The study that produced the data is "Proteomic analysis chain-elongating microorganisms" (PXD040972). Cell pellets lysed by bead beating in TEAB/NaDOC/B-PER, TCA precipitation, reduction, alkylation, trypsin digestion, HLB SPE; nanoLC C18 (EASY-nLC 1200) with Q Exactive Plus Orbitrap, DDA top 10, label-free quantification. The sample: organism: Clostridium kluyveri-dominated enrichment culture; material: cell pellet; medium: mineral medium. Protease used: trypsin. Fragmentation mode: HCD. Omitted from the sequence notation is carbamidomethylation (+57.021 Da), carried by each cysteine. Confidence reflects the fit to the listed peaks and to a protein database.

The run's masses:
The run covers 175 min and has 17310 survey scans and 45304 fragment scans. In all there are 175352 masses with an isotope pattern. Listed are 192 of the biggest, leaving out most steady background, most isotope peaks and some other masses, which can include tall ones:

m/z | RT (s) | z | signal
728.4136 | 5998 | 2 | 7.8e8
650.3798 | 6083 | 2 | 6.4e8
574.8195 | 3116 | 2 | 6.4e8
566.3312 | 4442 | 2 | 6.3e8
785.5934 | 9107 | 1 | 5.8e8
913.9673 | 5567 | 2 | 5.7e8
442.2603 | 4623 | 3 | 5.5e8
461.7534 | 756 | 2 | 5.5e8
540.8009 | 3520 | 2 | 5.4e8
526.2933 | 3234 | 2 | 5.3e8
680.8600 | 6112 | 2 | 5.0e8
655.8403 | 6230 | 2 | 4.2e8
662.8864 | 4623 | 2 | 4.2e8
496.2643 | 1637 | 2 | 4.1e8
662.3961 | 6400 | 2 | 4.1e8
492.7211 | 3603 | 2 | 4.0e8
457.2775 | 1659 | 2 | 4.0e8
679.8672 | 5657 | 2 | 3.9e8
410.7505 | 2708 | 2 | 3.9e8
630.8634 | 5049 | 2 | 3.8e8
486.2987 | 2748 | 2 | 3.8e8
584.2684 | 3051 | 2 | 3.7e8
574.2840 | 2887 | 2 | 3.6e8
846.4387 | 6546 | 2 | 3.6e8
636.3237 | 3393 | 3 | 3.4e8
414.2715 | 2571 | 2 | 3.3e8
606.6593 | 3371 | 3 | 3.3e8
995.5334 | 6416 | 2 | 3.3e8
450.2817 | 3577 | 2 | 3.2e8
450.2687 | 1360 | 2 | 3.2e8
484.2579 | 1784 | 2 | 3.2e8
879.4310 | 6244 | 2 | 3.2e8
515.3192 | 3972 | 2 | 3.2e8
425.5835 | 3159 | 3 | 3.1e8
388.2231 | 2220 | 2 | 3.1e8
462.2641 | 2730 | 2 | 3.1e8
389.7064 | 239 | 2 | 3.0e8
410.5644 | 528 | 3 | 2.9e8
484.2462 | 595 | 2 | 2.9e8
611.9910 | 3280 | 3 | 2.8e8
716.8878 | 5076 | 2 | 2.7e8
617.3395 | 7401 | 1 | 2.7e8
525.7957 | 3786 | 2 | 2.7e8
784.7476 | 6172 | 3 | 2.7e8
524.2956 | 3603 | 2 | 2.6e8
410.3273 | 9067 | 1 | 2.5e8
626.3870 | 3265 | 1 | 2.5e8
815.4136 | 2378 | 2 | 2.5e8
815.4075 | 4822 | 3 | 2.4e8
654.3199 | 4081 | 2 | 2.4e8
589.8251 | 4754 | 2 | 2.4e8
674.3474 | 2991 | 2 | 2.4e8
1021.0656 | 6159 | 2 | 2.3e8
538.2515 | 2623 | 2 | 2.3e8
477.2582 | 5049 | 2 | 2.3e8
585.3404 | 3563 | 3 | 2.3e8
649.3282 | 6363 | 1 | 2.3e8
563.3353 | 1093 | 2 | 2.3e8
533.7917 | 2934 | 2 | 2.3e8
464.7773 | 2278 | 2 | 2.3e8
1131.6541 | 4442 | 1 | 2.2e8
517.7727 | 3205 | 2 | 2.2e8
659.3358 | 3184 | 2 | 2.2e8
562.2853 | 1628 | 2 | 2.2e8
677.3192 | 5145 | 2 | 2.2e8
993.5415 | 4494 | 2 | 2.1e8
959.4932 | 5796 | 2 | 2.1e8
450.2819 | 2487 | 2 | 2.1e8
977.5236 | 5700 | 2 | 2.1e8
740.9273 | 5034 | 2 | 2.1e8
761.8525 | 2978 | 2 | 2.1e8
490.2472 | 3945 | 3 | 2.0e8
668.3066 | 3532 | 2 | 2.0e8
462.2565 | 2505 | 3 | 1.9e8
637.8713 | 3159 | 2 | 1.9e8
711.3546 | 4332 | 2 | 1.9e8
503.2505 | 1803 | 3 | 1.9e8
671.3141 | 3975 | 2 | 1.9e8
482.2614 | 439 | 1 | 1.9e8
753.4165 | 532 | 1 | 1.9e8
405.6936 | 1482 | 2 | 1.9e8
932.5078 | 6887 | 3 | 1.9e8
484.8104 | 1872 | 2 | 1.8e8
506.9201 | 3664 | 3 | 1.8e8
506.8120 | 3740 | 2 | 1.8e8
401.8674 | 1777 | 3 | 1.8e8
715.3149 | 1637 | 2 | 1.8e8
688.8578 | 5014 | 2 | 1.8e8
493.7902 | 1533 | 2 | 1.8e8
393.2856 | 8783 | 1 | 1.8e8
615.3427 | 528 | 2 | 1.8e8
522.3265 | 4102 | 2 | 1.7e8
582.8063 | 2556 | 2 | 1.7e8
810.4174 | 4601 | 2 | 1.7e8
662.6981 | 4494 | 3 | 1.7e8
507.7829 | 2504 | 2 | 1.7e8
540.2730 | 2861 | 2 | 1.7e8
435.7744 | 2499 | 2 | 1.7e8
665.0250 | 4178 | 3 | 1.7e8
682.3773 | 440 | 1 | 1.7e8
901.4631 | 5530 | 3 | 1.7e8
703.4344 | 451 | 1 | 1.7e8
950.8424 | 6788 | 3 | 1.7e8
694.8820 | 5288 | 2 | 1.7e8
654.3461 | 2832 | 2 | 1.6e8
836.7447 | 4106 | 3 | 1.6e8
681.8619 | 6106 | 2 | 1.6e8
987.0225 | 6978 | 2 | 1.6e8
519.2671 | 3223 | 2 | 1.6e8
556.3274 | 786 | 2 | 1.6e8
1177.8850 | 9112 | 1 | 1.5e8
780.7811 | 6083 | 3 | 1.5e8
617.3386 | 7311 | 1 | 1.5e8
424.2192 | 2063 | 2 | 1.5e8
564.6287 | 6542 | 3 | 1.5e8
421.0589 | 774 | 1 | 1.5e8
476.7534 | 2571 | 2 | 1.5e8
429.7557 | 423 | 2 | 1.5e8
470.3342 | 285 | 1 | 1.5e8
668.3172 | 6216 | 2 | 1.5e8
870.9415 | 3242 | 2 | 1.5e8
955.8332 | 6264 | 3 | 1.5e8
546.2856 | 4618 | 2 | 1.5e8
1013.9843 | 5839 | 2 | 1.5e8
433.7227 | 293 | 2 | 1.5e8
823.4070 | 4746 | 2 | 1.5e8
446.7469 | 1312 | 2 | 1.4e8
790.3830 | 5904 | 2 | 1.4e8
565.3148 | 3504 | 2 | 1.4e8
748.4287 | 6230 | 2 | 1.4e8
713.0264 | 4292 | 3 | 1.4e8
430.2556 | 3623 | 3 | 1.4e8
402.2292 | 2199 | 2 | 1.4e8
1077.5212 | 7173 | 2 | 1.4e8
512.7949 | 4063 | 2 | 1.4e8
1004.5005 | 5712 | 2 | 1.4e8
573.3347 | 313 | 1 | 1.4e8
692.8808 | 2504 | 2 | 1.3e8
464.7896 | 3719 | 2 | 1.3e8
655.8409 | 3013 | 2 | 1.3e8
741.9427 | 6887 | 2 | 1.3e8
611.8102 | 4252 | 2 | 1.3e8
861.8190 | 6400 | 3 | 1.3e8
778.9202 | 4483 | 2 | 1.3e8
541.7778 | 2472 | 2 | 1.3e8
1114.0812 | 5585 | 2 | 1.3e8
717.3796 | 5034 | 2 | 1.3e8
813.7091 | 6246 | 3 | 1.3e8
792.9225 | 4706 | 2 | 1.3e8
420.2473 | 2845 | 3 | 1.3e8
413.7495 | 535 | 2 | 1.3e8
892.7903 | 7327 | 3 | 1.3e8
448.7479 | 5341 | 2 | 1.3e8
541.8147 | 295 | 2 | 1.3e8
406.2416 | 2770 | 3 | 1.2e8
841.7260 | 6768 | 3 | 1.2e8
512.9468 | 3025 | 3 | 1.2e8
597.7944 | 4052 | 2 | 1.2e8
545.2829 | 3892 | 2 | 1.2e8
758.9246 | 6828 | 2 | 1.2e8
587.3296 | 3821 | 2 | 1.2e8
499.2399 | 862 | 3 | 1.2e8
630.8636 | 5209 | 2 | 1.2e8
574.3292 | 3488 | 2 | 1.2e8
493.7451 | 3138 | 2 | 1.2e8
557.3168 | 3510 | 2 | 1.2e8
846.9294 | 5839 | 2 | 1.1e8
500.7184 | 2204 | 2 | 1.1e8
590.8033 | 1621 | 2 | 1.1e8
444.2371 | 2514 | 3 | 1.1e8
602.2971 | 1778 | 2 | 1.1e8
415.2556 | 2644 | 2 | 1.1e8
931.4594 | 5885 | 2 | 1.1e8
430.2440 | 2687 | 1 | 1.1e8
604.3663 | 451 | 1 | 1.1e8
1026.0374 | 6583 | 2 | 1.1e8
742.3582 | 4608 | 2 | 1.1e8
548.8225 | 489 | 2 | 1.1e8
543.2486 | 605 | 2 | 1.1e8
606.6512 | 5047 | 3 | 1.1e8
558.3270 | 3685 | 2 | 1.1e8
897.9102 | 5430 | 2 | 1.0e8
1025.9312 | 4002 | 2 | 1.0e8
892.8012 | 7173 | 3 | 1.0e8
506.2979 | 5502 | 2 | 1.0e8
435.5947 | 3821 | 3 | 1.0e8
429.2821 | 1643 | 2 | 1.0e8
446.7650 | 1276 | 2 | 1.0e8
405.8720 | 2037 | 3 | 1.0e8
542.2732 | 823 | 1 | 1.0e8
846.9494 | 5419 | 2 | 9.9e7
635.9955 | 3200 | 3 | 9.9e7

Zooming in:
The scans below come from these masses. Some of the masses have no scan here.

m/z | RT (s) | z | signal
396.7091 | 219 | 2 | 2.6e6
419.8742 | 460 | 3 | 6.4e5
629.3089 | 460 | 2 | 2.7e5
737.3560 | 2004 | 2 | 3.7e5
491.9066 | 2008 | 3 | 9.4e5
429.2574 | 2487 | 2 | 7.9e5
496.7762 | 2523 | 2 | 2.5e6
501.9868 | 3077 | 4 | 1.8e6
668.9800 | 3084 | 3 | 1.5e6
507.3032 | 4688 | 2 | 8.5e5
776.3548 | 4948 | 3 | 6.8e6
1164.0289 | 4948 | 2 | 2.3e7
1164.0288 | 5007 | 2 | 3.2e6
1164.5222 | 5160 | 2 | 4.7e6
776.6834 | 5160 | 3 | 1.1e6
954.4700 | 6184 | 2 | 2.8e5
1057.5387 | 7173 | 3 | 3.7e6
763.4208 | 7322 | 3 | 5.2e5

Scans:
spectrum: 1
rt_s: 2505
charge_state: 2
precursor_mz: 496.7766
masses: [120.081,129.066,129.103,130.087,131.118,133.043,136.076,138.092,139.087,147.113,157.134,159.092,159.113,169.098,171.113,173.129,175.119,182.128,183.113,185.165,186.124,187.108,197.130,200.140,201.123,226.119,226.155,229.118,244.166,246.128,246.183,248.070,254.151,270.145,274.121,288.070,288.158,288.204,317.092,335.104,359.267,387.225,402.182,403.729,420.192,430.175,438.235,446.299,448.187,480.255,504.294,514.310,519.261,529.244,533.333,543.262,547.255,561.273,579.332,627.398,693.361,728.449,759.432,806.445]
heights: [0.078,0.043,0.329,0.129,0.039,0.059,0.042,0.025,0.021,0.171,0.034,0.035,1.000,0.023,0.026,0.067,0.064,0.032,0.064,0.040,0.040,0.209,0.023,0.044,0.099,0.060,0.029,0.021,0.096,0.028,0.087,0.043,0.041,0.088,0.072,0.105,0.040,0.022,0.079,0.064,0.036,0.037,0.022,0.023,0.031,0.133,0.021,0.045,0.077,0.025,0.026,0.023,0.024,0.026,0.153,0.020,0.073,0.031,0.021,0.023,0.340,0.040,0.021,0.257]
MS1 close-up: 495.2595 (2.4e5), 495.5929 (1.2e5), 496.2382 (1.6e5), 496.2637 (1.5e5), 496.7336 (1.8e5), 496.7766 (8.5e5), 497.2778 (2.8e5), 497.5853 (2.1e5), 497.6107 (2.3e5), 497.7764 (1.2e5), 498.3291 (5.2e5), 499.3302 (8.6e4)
Peak assignments: 147.113: y1 +K, 246.183: y2 +V, 359.267: y3 +L, 446.299: y4 +S, 533.333: y5 +S, 693.361: y6 +C, 806.445: y7 +I, 403.729: y7 2+, 187.108: b2 +SV, 547.255: b5 +ICS, 129.103: y1-H2O, 130.087: y1-NH3, 169.098: b2-H2O, 529.244: b5-H2O, 159.113: a2, 519.261: a5, 173.129: int(SL-CO), 183.113: int(SL-H2O), 201.123: int(SL), 246.128: int(IC-CO), 248.070: int(CS), 270.145: int(SSL-H2O), 274.121: int(IC), 288.158: int(SSL), 317.092: int(CSS-H2O), 335.104: int(CSS), 387.225: int(SSLV), 448.187: int(ICSS), 133.043: imm(C(cam))
ID: SVICSSLVK, near certain, 99%

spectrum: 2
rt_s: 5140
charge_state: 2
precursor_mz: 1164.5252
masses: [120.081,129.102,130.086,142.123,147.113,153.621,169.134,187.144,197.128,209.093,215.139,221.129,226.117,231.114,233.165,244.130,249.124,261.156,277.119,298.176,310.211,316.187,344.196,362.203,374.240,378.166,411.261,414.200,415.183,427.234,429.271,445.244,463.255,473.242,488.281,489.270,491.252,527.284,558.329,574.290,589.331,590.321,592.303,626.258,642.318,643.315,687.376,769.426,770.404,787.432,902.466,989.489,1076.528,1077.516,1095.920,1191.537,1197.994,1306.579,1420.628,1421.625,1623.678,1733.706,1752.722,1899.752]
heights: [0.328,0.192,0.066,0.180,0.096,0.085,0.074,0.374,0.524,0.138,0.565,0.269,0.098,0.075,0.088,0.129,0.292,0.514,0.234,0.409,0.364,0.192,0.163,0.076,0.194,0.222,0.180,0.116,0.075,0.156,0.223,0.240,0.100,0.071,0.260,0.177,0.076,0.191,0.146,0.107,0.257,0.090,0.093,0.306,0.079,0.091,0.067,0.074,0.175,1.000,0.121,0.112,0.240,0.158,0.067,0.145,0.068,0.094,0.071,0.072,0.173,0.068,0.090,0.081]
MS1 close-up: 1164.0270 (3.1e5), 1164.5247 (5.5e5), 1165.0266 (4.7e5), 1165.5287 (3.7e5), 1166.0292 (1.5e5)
Peak assignments: 147.113: y1 +K, 261.156: y2 +N, 374.240: y3 +I, 488.281: y4 +N, 589.331: y5 +T, 787.432: y7 +PT, 902.466: y8 +D, 989.489: y9 +S, 1076.528: y10 +S, 1191.537: y11 +D, 1306.579: y12 +N[+0.9840], 1623.678: y15 +SDD, 1752.722: y16 +E, 1899.752: y17 +F, 215.139: b2 +IT, 429.271: b4 +LT, 129.102: y1-H2O, 130.086: y1-NH3, 244.130: y2-NH3, 769.426: y7-H2O, 770.404: y7-NH3, 197.128: b2-H2O, 310.211: b3-H2O, 411.261: b4-H2O, 558.329: b5-H2O, 687.376: b6-H2O, 187.144: a2, 221.129: int(TF-CO), 231.114: int(TF-H2O), 249.124: int(TF), 277.119: int(FE), 298.176: int(TLT-H2O), 316.187: int(TLT), 378.166: int(TFE), 414.200: int(PTTN), 415.183: int(DPTT), 463.255: int(TLTF), 491.252: int(LTFE), 527.284: int(PTTNI), 120.081: imm(F)
ID: ITLTFESDDN[+0.9840]DSSDPTTNINK, near certain, 98%

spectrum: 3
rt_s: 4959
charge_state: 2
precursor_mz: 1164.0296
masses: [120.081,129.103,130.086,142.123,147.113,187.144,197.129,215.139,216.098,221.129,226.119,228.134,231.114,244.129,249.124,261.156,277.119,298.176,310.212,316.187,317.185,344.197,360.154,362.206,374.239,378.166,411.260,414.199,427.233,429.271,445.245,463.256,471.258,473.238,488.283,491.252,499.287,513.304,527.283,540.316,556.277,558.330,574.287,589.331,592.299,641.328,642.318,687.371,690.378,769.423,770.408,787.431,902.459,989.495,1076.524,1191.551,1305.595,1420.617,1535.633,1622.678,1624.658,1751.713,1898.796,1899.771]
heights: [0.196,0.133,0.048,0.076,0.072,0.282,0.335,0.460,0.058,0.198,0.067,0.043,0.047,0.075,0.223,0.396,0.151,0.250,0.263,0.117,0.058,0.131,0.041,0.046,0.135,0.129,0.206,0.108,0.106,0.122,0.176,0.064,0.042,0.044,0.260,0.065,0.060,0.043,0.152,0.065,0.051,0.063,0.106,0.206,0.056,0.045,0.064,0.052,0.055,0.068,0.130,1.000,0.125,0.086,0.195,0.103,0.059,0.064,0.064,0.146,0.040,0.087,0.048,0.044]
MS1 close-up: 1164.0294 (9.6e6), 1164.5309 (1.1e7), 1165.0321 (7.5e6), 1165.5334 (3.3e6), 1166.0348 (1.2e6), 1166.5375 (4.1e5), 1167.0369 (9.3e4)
Against scan 2, this peptide measures about 0.99 Da lighter. Shared peaks include that scan's y3, y4, y5, y7, y8, y9, y10 and y11. Shifted by that mass: scan 2's y12 to 1305.595, y15 to 1622.678, y16 to 1751.713, y17 to 1898.796.
Peak assignments: 147.113: y1 +K, 261.156: y2 +N, 374.239: y3 +I, 488.283: y4 +N, 589.331: y5 +T, 690.378: y6 +T, 787.431: y7 +P, 902.459: y8 +D, 989.495: y9 +S, 1076.524: y10 +S, 1191.551: y11 +D, 1305.595: y12 +N, 1420.617: y13 +D, 1622.678: y15 +SD, 1751.713: y16 +E, 1898.796: y17 +F, 215.139: b2 +IT, 429.271: b4 +LT, 129.103: y1-H2O, 130.086: y1-NH3, 244.129: y2-NH3, 471.258: y4-NH3, 769.423: y7-H2O, 770.408: y7-NH3, 197.129: b2-H2O, 310.212: b3-H2O, 411.260: b4-H2O, 558.330: b5-H2O, 687.371: b6-H2O, 187.144: a2, 216.098: int(TN), 221.129: int(TF-CO), 228.134: int(NI), 231.114: int(TF-H2O), 249.124: int(TF), 277.119: int(FE), 298.176: int(TLT-H2O), 316.187: int(TLT), 344.197: int(LTF-H2O), 360.154: int(TFE-H2O), 362.206: int(LTF), 378.166: int(TFE), 414.199: int(PTTN), 463.256: int(TLTF), 491.252: int(LTFE), 527.283: int(PTTNI), 641.328: int(PTTNIN), 120.081: imm(F)
ID: ITLTFESDDNDSSDPTTNINK, near certain, 99%

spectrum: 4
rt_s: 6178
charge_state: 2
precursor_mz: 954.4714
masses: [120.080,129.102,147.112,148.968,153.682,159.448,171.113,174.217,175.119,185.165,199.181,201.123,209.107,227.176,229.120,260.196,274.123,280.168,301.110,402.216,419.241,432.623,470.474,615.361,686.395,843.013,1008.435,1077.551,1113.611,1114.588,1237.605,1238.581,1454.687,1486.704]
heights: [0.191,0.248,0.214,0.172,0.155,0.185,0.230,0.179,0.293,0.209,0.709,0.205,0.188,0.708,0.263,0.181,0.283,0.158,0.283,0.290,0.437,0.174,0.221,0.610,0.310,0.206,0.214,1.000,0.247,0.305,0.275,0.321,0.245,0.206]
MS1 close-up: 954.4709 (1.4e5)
Peak assignments: 175.119: y1 +R, 419.241: y3 +PF, 615.361: y5 +PV, 686.395: y6 +A, 1077.551: y9 +PYM, 227.176: b2 +IL, 402.216: y3-NH3, 199.181: a2, 201.123: int(VE-CO), 229.120: int(VE), 120.080: imm(F)
ID: ILVETDCPYMAPVPFR, very likely, 90%

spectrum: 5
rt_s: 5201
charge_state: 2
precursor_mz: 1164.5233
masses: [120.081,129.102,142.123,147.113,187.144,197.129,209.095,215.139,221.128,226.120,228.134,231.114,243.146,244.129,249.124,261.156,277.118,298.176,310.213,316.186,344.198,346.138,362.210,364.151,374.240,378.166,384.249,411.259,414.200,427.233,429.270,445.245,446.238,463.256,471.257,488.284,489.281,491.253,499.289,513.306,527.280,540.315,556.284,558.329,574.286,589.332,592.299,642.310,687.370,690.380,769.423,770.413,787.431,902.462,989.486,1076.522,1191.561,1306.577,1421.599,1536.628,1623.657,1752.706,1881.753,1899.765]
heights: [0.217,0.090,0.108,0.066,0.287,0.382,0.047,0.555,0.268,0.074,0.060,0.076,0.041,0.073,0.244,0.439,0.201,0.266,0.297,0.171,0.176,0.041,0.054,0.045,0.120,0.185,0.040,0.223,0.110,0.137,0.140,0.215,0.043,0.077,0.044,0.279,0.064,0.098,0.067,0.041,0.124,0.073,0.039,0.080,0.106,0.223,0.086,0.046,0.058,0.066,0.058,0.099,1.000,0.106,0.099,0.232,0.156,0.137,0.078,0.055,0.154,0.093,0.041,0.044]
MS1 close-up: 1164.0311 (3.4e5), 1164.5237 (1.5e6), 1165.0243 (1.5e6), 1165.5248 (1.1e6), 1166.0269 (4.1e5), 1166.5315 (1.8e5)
The same precursor as scan 2. Recurring here: that scan's y8, y9, y10, y11, y12, y15, y16 and y17.
Peak assignments: 147.113: y1 +K, 261.156: y2 +N, 374.240: y3 +I, 488.284: y4 +N, 589.332: y5 +T, 690.380: y6 +T, 787.431: y7 +P, 902.462: y8 +D, 989.486: y9 +S, 1076.522: y10 +S, 1191.561: y11 +D, 1306.577: y12 +N[+0.9840], 1421.599: y13 +D, 1536.628: y14 +D, 1623.657: y15 +S, 1752.706: y16 +E, 1899.765: y17 +F, 215.139: b2 +IT, 429.270: b4 +LT, 129.102: y1-H2O, 243.146: y2-H2O, 244.129: y2-NH3, 471.257: y4-NH3, 769.423: y7-H2O, 770.413: y7-NH3, 1881.753: y17-H2O, 197.129: b2-H2O, 310.213: b3-H2O, 411.259: b4-H2O, 558.329: b5-H2O, 687.370: b6-H2O, 187.144: a2, 221.128: int(TF-CO), 228.134: int(NI), 231.114: int(TF-H2O), 249.124: int(TF), 277.118: int(FE), 298.176: int(TLT-H2O), 316.186: int(TLT), 344.198: int(LTF-H2O), 346.138: int(FES-H2O), 362.210: int(LTF), 364.151: int(FES), 378.166: int(TFE), 414.200: int(PTTN), 463.256: int(TLTF), 491.253: int(LTFE), 527.280: int(PTTNI), 120.081: imm(F)
ID: ITLTFESDDN[+0.9840]DSSDPTTNINK, near certain, 99%

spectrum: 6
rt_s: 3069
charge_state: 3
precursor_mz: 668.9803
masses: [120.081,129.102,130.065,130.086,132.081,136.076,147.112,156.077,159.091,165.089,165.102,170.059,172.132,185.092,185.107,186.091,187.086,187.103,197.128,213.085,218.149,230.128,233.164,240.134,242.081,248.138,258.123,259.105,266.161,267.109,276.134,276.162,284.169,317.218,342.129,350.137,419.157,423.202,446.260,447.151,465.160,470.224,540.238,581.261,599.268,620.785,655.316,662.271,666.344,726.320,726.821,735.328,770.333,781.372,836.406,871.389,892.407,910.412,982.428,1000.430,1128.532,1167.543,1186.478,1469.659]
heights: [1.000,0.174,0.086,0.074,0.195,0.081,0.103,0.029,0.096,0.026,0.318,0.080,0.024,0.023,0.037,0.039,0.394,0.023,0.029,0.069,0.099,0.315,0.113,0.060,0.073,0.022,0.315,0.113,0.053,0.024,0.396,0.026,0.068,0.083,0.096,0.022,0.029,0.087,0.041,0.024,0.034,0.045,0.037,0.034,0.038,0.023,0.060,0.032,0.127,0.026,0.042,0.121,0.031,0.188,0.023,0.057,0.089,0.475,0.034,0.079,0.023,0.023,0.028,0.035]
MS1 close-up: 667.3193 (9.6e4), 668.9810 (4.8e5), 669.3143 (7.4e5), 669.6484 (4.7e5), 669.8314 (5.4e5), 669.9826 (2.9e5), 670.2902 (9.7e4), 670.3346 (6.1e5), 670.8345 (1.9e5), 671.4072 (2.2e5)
Peak assignments: 147.112: y1 +K, 284.169: y2 +H, 655.316: y5 +NQE, 770.333: y6 +D, 871.389: y7 +T, 1000.430: y8 +E, 1128.532: y9 +K, 1469.659: y12 +PDE, 735.328: y12 2+, 276.134: b2 +FQ, 423.202: b3 +F, 129.102: y1-H2O, 130.086: y1-NH3, 266.161: y2-H2O, 982.428: y8-H2O, 726.320: y12-H2O 2+, 726.821: y12-NH3 2+, 258.123: b2-H2O, 259.105: b2-NH3, 248.138: a2, 185.092: int(PD-CO), 213.085: int(PD), 267.109: int(EH), 342.129: int(PDE), 470.224: int(PDEK), 599.268: int(PDEKE), 120.081: imm(F)
ID: FQFIPDEKETDNQEHK, near certain, 99%

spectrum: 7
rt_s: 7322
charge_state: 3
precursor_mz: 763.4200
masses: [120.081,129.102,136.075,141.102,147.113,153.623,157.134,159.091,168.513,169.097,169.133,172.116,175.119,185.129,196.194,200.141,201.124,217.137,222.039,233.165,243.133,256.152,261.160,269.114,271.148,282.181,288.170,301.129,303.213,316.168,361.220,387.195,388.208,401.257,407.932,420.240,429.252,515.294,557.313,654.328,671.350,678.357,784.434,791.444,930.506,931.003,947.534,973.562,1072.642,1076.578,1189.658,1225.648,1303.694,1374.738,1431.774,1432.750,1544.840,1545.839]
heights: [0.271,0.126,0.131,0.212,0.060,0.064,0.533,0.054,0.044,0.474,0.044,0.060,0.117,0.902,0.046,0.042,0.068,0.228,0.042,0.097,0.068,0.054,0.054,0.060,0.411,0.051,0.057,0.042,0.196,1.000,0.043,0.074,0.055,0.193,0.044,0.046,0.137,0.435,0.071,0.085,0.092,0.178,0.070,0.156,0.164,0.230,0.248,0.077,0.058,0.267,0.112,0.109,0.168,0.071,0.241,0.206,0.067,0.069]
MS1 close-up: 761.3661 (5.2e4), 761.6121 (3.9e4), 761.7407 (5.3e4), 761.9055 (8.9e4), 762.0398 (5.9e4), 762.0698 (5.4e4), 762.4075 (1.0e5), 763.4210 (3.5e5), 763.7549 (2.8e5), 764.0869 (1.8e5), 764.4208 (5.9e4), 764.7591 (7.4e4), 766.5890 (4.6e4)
Peak assignments: 147.113: y1 +K, 303.213: y2 +R, 515.294: y4 +PD, 678.357: y5 +Y, 791.444: y6 +L, 947.534: y8 +GV, 1076.578: y9 +E, 1189.658: y10 +I, 1303.694: y11 +N, 1374.738: y12 +A, 1431.774: y13 +G, 1544.840: y14 +L, 930.506: y17 2+ +PAF, 185.129: b2 +AL, 316.168: b3 +M, 429.252: b4 +I, 129.102: y1-H2O, 157.134: a2, 288.170: a3, 401.257: a4, 141.102: int(PA-CO), 169.097: int(PA), 233.165: int(FL-CO), 243.133: int(IE), 261.160: int(FL), 282.181: int(IPA), 120.081: imm(F), 136.075: imm(Y), 931.003: y17 2+ 13C, 1545.839: y14 13C
ID: ALMIPAFLGANIEGVLYPDRK, near certain, 99%

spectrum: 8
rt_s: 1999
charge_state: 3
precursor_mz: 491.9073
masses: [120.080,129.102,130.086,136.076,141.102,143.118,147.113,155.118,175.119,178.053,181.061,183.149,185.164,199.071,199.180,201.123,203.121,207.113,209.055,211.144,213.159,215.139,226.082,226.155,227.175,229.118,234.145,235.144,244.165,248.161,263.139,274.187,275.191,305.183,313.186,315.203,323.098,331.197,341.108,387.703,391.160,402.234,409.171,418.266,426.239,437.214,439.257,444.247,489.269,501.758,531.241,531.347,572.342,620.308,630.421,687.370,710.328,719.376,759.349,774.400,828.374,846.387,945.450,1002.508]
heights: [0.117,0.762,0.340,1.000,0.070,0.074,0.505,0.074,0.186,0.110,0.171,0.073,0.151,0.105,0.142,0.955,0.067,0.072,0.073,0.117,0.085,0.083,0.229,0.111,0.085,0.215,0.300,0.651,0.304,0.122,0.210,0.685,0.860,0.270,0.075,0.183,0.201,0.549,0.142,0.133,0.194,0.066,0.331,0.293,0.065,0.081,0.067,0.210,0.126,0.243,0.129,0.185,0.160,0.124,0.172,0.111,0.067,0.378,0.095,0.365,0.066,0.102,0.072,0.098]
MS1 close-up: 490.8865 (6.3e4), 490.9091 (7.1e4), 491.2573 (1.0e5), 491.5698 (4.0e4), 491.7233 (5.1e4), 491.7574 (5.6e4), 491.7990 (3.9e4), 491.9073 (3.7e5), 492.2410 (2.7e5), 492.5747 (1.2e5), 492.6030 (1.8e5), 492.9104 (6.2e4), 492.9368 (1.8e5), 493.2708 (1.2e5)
Peak assignments: 147.113: y1 +K, 244.165: y2 +P, 315.203: y3 +A, 444.247: y4 +E, 572.342: y5 +K, 687.370: y6 +D, 774.400: y7 +S, 387.703: y7 2+, 1002.508: y9 +DL, 501.758: y9 2+, 129.102: y1-H2O, 130.086: y1-NH3, 226.155: y2-H2O, 426.239: y4-H2O, 226.082: b2-H2O, 341.108: b3-H2O
ID: ENDIDLSDKEAPK, near certain, 99%

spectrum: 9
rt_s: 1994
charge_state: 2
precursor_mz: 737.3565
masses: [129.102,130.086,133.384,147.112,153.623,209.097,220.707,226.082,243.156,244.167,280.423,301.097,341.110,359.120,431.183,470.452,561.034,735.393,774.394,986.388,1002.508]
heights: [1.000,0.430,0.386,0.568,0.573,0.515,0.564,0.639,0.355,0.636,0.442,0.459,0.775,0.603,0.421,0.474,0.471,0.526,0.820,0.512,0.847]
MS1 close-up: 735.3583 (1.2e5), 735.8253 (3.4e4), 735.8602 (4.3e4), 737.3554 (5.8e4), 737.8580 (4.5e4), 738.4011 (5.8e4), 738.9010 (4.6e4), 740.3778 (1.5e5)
Same neutral mass as scan 8, at another charge and at about the same time. Shared peaks include scan 8's y1, y2, y7 and y9.
Peak assignments: 147.112: y1 +K, 244.167: y2 +P, 774.394: y7, 1002.508: y9 +DL, 359.120: b3 +END, 129.102: y1-H2O, 130.086: y1-NH3, 226.082: b2-H2O, 341.110: b3-H2O
ID: ENDIDLSDKEAPK, very likely, 90%

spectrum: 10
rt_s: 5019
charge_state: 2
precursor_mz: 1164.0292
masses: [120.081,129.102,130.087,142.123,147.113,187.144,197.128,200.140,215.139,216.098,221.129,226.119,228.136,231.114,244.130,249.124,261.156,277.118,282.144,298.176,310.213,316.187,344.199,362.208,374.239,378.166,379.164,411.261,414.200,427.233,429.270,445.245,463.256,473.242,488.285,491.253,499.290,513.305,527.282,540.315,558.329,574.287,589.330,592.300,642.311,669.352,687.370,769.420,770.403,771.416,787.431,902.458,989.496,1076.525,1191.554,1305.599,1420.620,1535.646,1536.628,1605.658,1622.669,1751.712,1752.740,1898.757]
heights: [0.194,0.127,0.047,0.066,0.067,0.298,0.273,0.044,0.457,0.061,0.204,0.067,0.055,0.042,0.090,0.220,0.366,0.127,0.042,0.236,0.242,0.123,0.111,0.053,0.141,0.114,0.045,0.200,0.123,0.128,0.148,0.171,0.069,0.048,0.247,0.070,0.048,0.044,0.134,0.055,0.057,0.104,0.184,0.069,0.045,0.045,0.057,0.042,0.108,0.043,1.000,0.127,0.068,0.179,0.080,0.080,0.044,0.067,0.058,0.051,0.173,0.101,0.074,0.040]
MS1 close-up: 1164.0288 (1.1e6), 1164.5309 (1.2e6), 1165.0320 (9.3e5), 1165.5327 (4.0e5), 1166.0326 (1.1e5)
The same precursor as scan 3. The peaks in common include that scan's y8, y9, y10, y11, y12, y13, y15 and y16.
Peak assignments: 147.113: y1 +K, 261.156: y2 +N, 374.239: y3 +I, 488.285: y4 +N, 589.330: y5 +T, 787.431: y7 +PT, 902.458: y8 +D, 989.496: y9 +S, 1076.525: y10 +S, 1191.554: y11 +D, 1305.599: y12 +N, 1420.620: y13 +D, 1535.646: y14 +D, 1622.669: y15 +S, 1751.712: y16 +E, 215.139: b2 +IT, 429.270: b4 +LT, 129.102: y1-H2O, 130.087: y1-NH3, 244.130: y2-NH3, 769.420: y7-H2O, 770.403: y7-NH3, 1605.658: y15-NH3, 197.128: b2-H2O, 310.213: b3-H2O, 411.261: b4-H2O, 558.329: b5-H2O, 687.370: b6-H2O, 187.144: a2, 200.140: int(NI-CO), 216.098: int(TN), 221.129: int(TF-CO), 228.136: int(NI), 231.114: int(TF-H2O), 249.124: int(TF), 277.118: int(FE), 298.176: int(TLT-H2O), 316.187: int(TLT), 344.199: int(LTF-H2O), 362.208: int(LTF), 378.166: int(TFE), 414.200: int(PTTN), 463.256: int(TLTF), 491.253: int(LTFE), 527.282: int(PTTNI), 120.081: imm(F)
ID: ITLTFESDDNDSSDPTTNINK, near certain, 99%

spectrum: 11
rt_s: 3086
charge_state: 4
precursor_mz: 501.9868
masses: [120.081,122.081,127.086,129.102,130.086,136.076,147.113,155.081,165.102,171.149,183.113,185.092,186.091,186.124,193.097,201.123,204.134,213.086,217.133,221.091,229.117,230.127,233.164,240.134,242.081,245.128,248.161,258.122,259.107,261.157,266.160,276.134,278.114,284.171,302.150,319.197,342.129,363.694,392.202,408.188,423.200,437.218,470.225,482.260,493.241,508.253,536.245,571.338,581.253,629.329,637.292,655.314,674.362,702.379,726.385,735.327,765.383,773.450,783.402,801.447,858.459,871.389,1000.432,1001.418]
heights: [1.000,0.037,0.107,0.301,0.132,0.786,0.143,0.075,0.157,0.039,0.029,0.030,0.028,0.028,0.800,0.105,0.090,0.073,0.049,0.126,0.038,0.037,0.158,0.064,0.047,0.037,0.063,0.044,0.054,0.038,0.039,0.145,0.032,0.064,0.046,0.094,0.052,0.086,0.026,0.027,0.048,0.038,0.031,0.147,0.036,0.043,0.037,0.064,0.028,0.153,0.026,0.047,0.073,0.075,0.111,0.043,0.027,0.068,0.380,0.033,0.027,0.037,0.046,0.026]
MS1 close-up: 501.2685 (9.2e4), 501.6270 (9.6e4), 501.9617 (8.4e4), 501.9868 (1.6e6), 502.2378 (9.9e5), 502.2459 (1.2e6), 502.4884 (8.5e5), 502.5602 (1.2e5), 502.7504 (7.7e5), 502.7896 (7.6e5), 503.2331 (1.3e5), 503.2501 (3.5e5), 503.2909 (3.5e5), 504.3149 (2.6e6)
Same neutral mass as scan 6, in a different charge state and at about the same time. Shared peaks include scan 6's b2, b3, y1, y2, y5, y7, y8 and y12 2+.
Peak assignments: 147.113: y1 +K, 284.171: y2 +H, 655.314: y5 +NQE, 871.389: y7 +TD, 1000.432: y8 +E, 735.327: y12 2+, 276.134: b2 +FQ, 423.200: b3 +F, 129.102: y1-H2O, 130.086: y1-NH3, 266.160: y2-H2O, 258.122: b2-H2O, 259.107: b2-NH3, 342.129: int(PDE), 470.225: int(PDEK), 120.081: imm(F)
ID: FQFIPDEKETDNQEHK, near certain, 99%

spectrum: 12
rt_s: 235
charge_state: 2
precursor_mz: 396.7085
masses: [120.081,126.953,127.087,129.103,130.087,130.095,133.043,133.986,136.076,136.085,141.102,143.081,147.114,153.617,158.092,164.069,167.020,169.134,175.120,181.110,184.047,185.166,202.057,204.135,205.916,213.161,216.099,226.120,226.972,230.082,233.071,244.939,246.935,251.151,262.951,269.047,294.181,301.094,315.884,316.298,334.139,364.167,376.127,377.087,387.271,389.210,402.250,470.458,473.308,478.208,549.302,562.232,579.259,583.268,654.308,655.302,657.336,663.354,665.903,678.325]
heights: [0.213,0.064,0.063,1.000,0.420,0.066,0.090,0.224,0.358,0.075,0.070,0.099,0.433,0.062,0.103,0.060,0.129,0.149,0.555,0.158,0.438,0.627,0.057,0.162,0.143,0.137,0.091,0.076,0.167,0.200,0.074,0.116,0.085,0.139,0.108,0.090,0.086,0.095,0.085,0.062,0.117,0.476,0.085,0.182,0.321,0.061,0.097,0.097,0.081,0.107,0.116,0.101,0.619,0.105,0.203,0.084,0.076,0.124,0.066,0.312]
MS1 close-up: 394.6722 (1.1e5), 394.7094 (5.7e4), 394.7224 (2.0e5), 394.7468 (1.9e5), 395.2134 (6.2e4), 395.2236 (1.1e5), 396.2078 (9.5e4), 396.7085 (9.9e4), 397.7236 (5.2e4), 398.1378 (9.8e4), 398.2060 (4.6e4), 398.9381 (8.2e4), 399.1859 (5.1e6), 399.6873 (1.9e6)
Peak assignments: 147.114: y1 +K, 204.135: y2 +G, 364.167: y3 +C, 478.208: y4 +N, 579.259: y5 +T, 678.325: y6 +V, 213.161: b2 +IV, 129.103: y1-H2O, 130.087: y1-NH3, 562.232: y5-NH3, 185.166: a2, 376.127: int(TNC), 133.043: imm(C(cam))
ID: IVTNCGK via the M+1 peak, near certain, 99%

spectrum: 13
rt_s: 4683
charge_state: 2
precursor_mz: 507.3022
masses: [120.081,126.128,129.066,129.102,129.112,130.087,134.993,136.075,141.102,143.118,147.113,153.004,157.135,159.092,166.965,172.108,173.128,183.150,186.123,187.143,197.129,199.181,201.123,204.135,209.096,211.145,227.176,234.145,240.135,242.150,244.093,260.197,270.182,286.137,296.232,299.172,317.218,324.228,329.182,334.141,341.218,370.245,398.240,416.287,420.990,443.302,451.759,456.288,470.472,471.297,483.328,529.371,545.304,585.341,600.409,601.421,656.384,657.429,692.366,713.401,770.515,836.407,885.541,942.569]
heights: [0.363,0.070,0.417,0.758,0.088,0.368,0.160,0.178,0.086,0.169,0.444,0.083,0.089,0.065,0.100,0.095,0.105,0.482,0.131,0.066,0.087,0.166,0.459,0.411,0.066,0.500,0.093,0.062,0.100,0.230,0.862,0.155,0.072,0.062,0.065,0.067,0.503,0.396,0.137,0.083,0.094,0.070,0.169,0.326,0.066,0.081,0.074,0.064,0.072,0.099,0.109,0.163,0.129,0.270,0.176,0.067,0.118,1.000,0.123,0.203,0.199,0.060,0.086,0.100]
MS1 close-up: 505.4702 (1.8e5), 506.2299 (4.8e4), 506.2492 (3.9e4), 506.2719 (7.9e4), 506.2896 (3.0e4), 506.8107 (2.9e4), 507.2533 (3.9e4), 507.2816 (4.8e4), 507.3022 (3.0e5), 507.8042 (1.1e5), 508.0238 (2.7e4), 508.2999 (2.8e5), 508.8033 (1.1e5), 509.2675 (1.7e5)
Peak assignments: 147.113: y1 +K, 260.197: y2 +L, 317.218: y3 +G, 416.287: y4 +V, 529.371: y5 +I, 600.409: y6 +A, 657.429: y7 +G, 770.515: y8 +L, 885.541: y9 +D, 942.569: y10 +G, 129.066: b2 +AG, 244.093: b3 +D, 129.102: y1-H2O, 130.087: y1-NH3, 242.150: int(LGA), 270.182: int(IVG), 341.218: int(GAIV)
ID: AGDLGAIVGLK, near certain, 99%

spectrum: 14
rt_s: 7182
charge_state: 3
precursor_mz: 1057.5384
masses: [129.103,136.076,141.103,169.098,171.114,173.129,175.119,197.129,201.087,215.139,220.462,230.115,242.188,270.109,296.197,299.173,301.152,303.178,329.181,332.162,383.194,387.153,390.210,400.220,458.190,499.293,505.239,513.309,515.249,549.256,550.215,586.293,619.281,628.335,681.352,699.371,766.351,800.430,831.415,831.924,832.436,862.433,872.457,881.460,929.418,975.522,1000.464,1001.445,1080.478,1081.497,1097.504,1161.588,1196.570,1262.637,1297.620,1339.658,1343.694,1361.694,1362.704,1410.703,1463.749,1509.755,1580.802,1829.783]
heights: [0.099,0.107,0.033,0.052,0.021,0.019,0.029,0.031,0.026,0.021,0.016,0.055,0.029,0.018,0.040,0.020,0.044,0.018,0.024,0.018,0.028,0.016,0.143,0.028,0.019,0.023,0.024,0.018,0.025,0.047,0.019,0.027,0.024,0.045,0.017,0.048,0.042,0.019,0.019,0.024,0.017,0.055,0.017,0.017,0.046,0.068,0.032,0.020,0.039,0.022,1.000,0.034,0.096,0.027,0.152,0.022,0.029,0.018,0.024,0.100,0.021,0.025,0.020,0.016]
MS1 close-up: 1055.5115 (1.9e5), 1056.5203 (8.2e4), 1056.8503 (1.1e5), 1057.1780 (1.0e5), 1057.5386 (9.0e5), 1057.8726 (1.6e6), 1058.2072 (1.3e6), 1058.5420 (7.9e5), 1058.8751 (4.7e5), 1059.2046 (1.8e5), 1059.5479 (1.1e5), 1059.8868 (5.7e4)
Peak assignments: 175.119: y1 +R, 303.178: y2 +Q, 390.210: y3 +S, 505.239: y4 +D, 619.281: y5 +N, 766.351: y6 +F, 929.418: y7 +Y, 1000.464: y8 +A, 1097.504: y9 +P, 549.256: y9 2+, 1196.570: y10 +V, 1297.620: y11 +T, 1410.703: y12 +I, 1509.755: y13 +V, 1580.802: y14 +A, 242.188: b2 +IK, 499.293: b5 +ADA, 628.335: b6 +E, 699.371: b7 +A, 862.433: b8 +Y, 975.522: b9 +L, 1161.588: b11 +GE, 1262.637: b12 +T, 1361.694: b13 +V, 681.352: b13 2+, 831.415: b16 2+ +TQA, 1080.478: y9-NH3, 296.197: b3-NH3, 1343.694: b13-H2O, 872.457: b17-NH3 2+, 141.103: int(PA-CO), 169.098: int(PA), 171.114: int(LG), 197.129: int(VP), 201.087: int(AE), 215.139: int(IT), 230.115: int(TQ), 299.173: int(QAV), 301.152: int(TQA), 329.181: int(VTQ), 332.162: int(PAY), 387.153: int(ADAE), 400.220: int(VTQA), 136.076: imm(Y), 1362.704: b13 13C
ID: IKADAEAYLGETVTQAVITVPAYFNDSQR, near certain, 99%

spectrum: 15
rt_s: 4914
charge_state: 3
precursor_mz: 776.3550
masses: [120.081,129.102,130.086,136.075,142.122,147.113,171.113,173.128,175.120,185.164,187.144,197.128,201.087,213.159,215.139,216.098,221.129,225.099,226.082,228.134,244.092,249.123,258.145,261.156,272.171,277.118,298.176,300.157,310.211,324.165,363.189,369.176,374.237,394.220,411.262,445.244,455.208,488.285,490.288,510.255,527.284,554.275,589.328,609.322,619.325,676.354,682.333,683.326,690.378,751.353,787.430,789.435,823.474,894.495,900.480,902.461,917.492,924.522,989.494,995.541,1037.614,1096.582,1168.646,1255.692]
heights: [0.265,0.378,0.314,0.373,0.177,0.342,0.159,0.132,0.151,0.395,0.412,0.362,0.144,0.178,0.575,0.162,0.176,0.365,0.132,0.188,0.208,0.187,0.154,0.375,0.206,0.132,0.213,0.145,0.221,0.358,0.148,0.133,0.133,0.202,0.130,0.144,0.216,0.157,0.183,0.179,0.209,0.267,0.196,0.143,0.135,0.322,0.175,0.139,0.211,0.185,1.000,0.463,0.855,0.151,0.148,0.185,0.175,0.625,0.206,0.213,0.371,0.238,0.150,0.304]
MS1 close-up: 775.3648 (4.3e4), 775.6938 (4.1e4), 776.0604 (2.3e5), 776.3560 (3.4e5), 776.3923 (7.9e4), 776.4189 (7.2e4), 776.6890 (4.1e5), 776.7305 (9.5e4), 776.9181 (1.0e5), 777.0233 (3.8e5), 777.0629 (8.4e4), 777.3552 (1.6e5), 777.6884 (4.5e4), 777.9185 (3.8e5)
The same neutral mass as scan 10, at another charge, but 2 min earlier. Shared peaks include that scan's y1, y2, y3, y4, y5, y7, y8 and y9.
Peak assignments: 147.113: y1 +K, 261.156: y2 +N, 374.237: y3 +I, 488.285: y4 +N, 589.328: y5 +T, 690.378: y6 +T, 787.430: y7 +P, 394.220: y7 2+, 902.461: y8 +D, 989.494: y9 +S, 215.139: b2 +IT, 129.102: y1-H2O, 130.086: y1-NH3, 197.128: b2-H2O, 310.211: b3-H2O, 411.262: b4-H2O, 187.144: a2, 300.157: int(PTT), 527.284: int(PTTNI), 120.081: imm(F)
ID: ITLTFESDDNDSSDPTTNINK, near certain, 99%

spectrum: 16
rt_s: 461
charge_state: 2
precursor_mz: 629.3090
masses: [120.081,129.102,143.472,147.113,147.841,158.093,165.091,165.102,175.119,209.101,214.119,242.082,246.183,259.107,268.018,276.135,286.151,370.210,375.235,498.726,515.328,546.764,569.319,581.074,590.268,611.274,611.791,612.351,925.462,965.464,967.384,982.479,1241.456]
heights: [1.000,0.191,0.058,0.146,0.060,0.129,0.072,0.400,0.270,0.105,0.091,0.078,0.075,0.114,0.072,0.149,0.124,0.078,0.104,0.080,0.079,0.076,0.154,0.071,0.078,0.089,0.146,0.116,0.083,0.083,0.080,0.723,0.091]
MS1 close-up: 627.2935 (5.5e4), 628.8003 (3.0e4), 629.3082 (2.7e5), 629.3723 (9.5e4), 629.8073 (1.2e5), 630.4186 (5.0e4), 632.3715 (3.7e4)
Peak assignments: 175.119: y1 +R, 375.235: y3 +TV, 569.319: y5 +GH, 925.462: y9, 982.479: y10 +G, 276.135: b2 +FQ, 158.093: y1-NH3, 965.464: y10-NH3, 546.764: y11-H2O 2+, 259.107: b2-NH3, 120.081: imm(F)
ID: FQGGNNAGHTVR, very likely, 90%

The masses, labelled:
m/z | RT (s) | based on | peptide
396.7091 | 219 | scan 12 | IVTNCGK via the M+1 peak
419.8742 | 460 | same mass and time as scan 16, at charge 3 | FQGGNNAGHTVR
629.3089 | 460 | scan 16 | FQGGNNAGHTVR
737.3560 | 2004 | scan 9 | ENDIDLSDKEAPK
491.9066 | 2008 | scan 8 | ENDIDLSDKEAPK
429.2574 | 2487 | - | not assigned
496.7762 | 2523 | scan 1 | SVICSSLVK
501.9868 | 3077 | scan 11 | FQFIPDEKETDNQEHK
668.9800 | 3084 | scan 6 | FQFIPDEKETDNQEHK
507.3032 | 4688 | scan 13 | AGDLGAIVGLK
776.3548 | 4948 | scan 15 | ITLTFESDDNDSSDPTTNINK
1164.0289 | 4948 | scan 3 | ITLTFESDDNDSSDPTTNINK
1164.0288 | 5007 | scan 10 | ITLTFESDDNDSSDPTTNINK
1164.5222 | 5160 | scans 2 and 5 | ITLTFESDDN[+0.9840]DSSDPTTNINK
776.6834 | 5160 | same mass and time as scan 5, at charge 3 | ITLTFESDDN[+0.9840]DSSDPTTNINK
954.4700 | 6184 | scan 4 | ILVETDCPYMAPVPFR
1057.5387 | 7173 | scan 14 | IKADAEAYLGETVTQAVITVPAYFNDSQR
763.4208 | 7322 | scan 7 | ALMIPAFLGANIEGVLYPDRK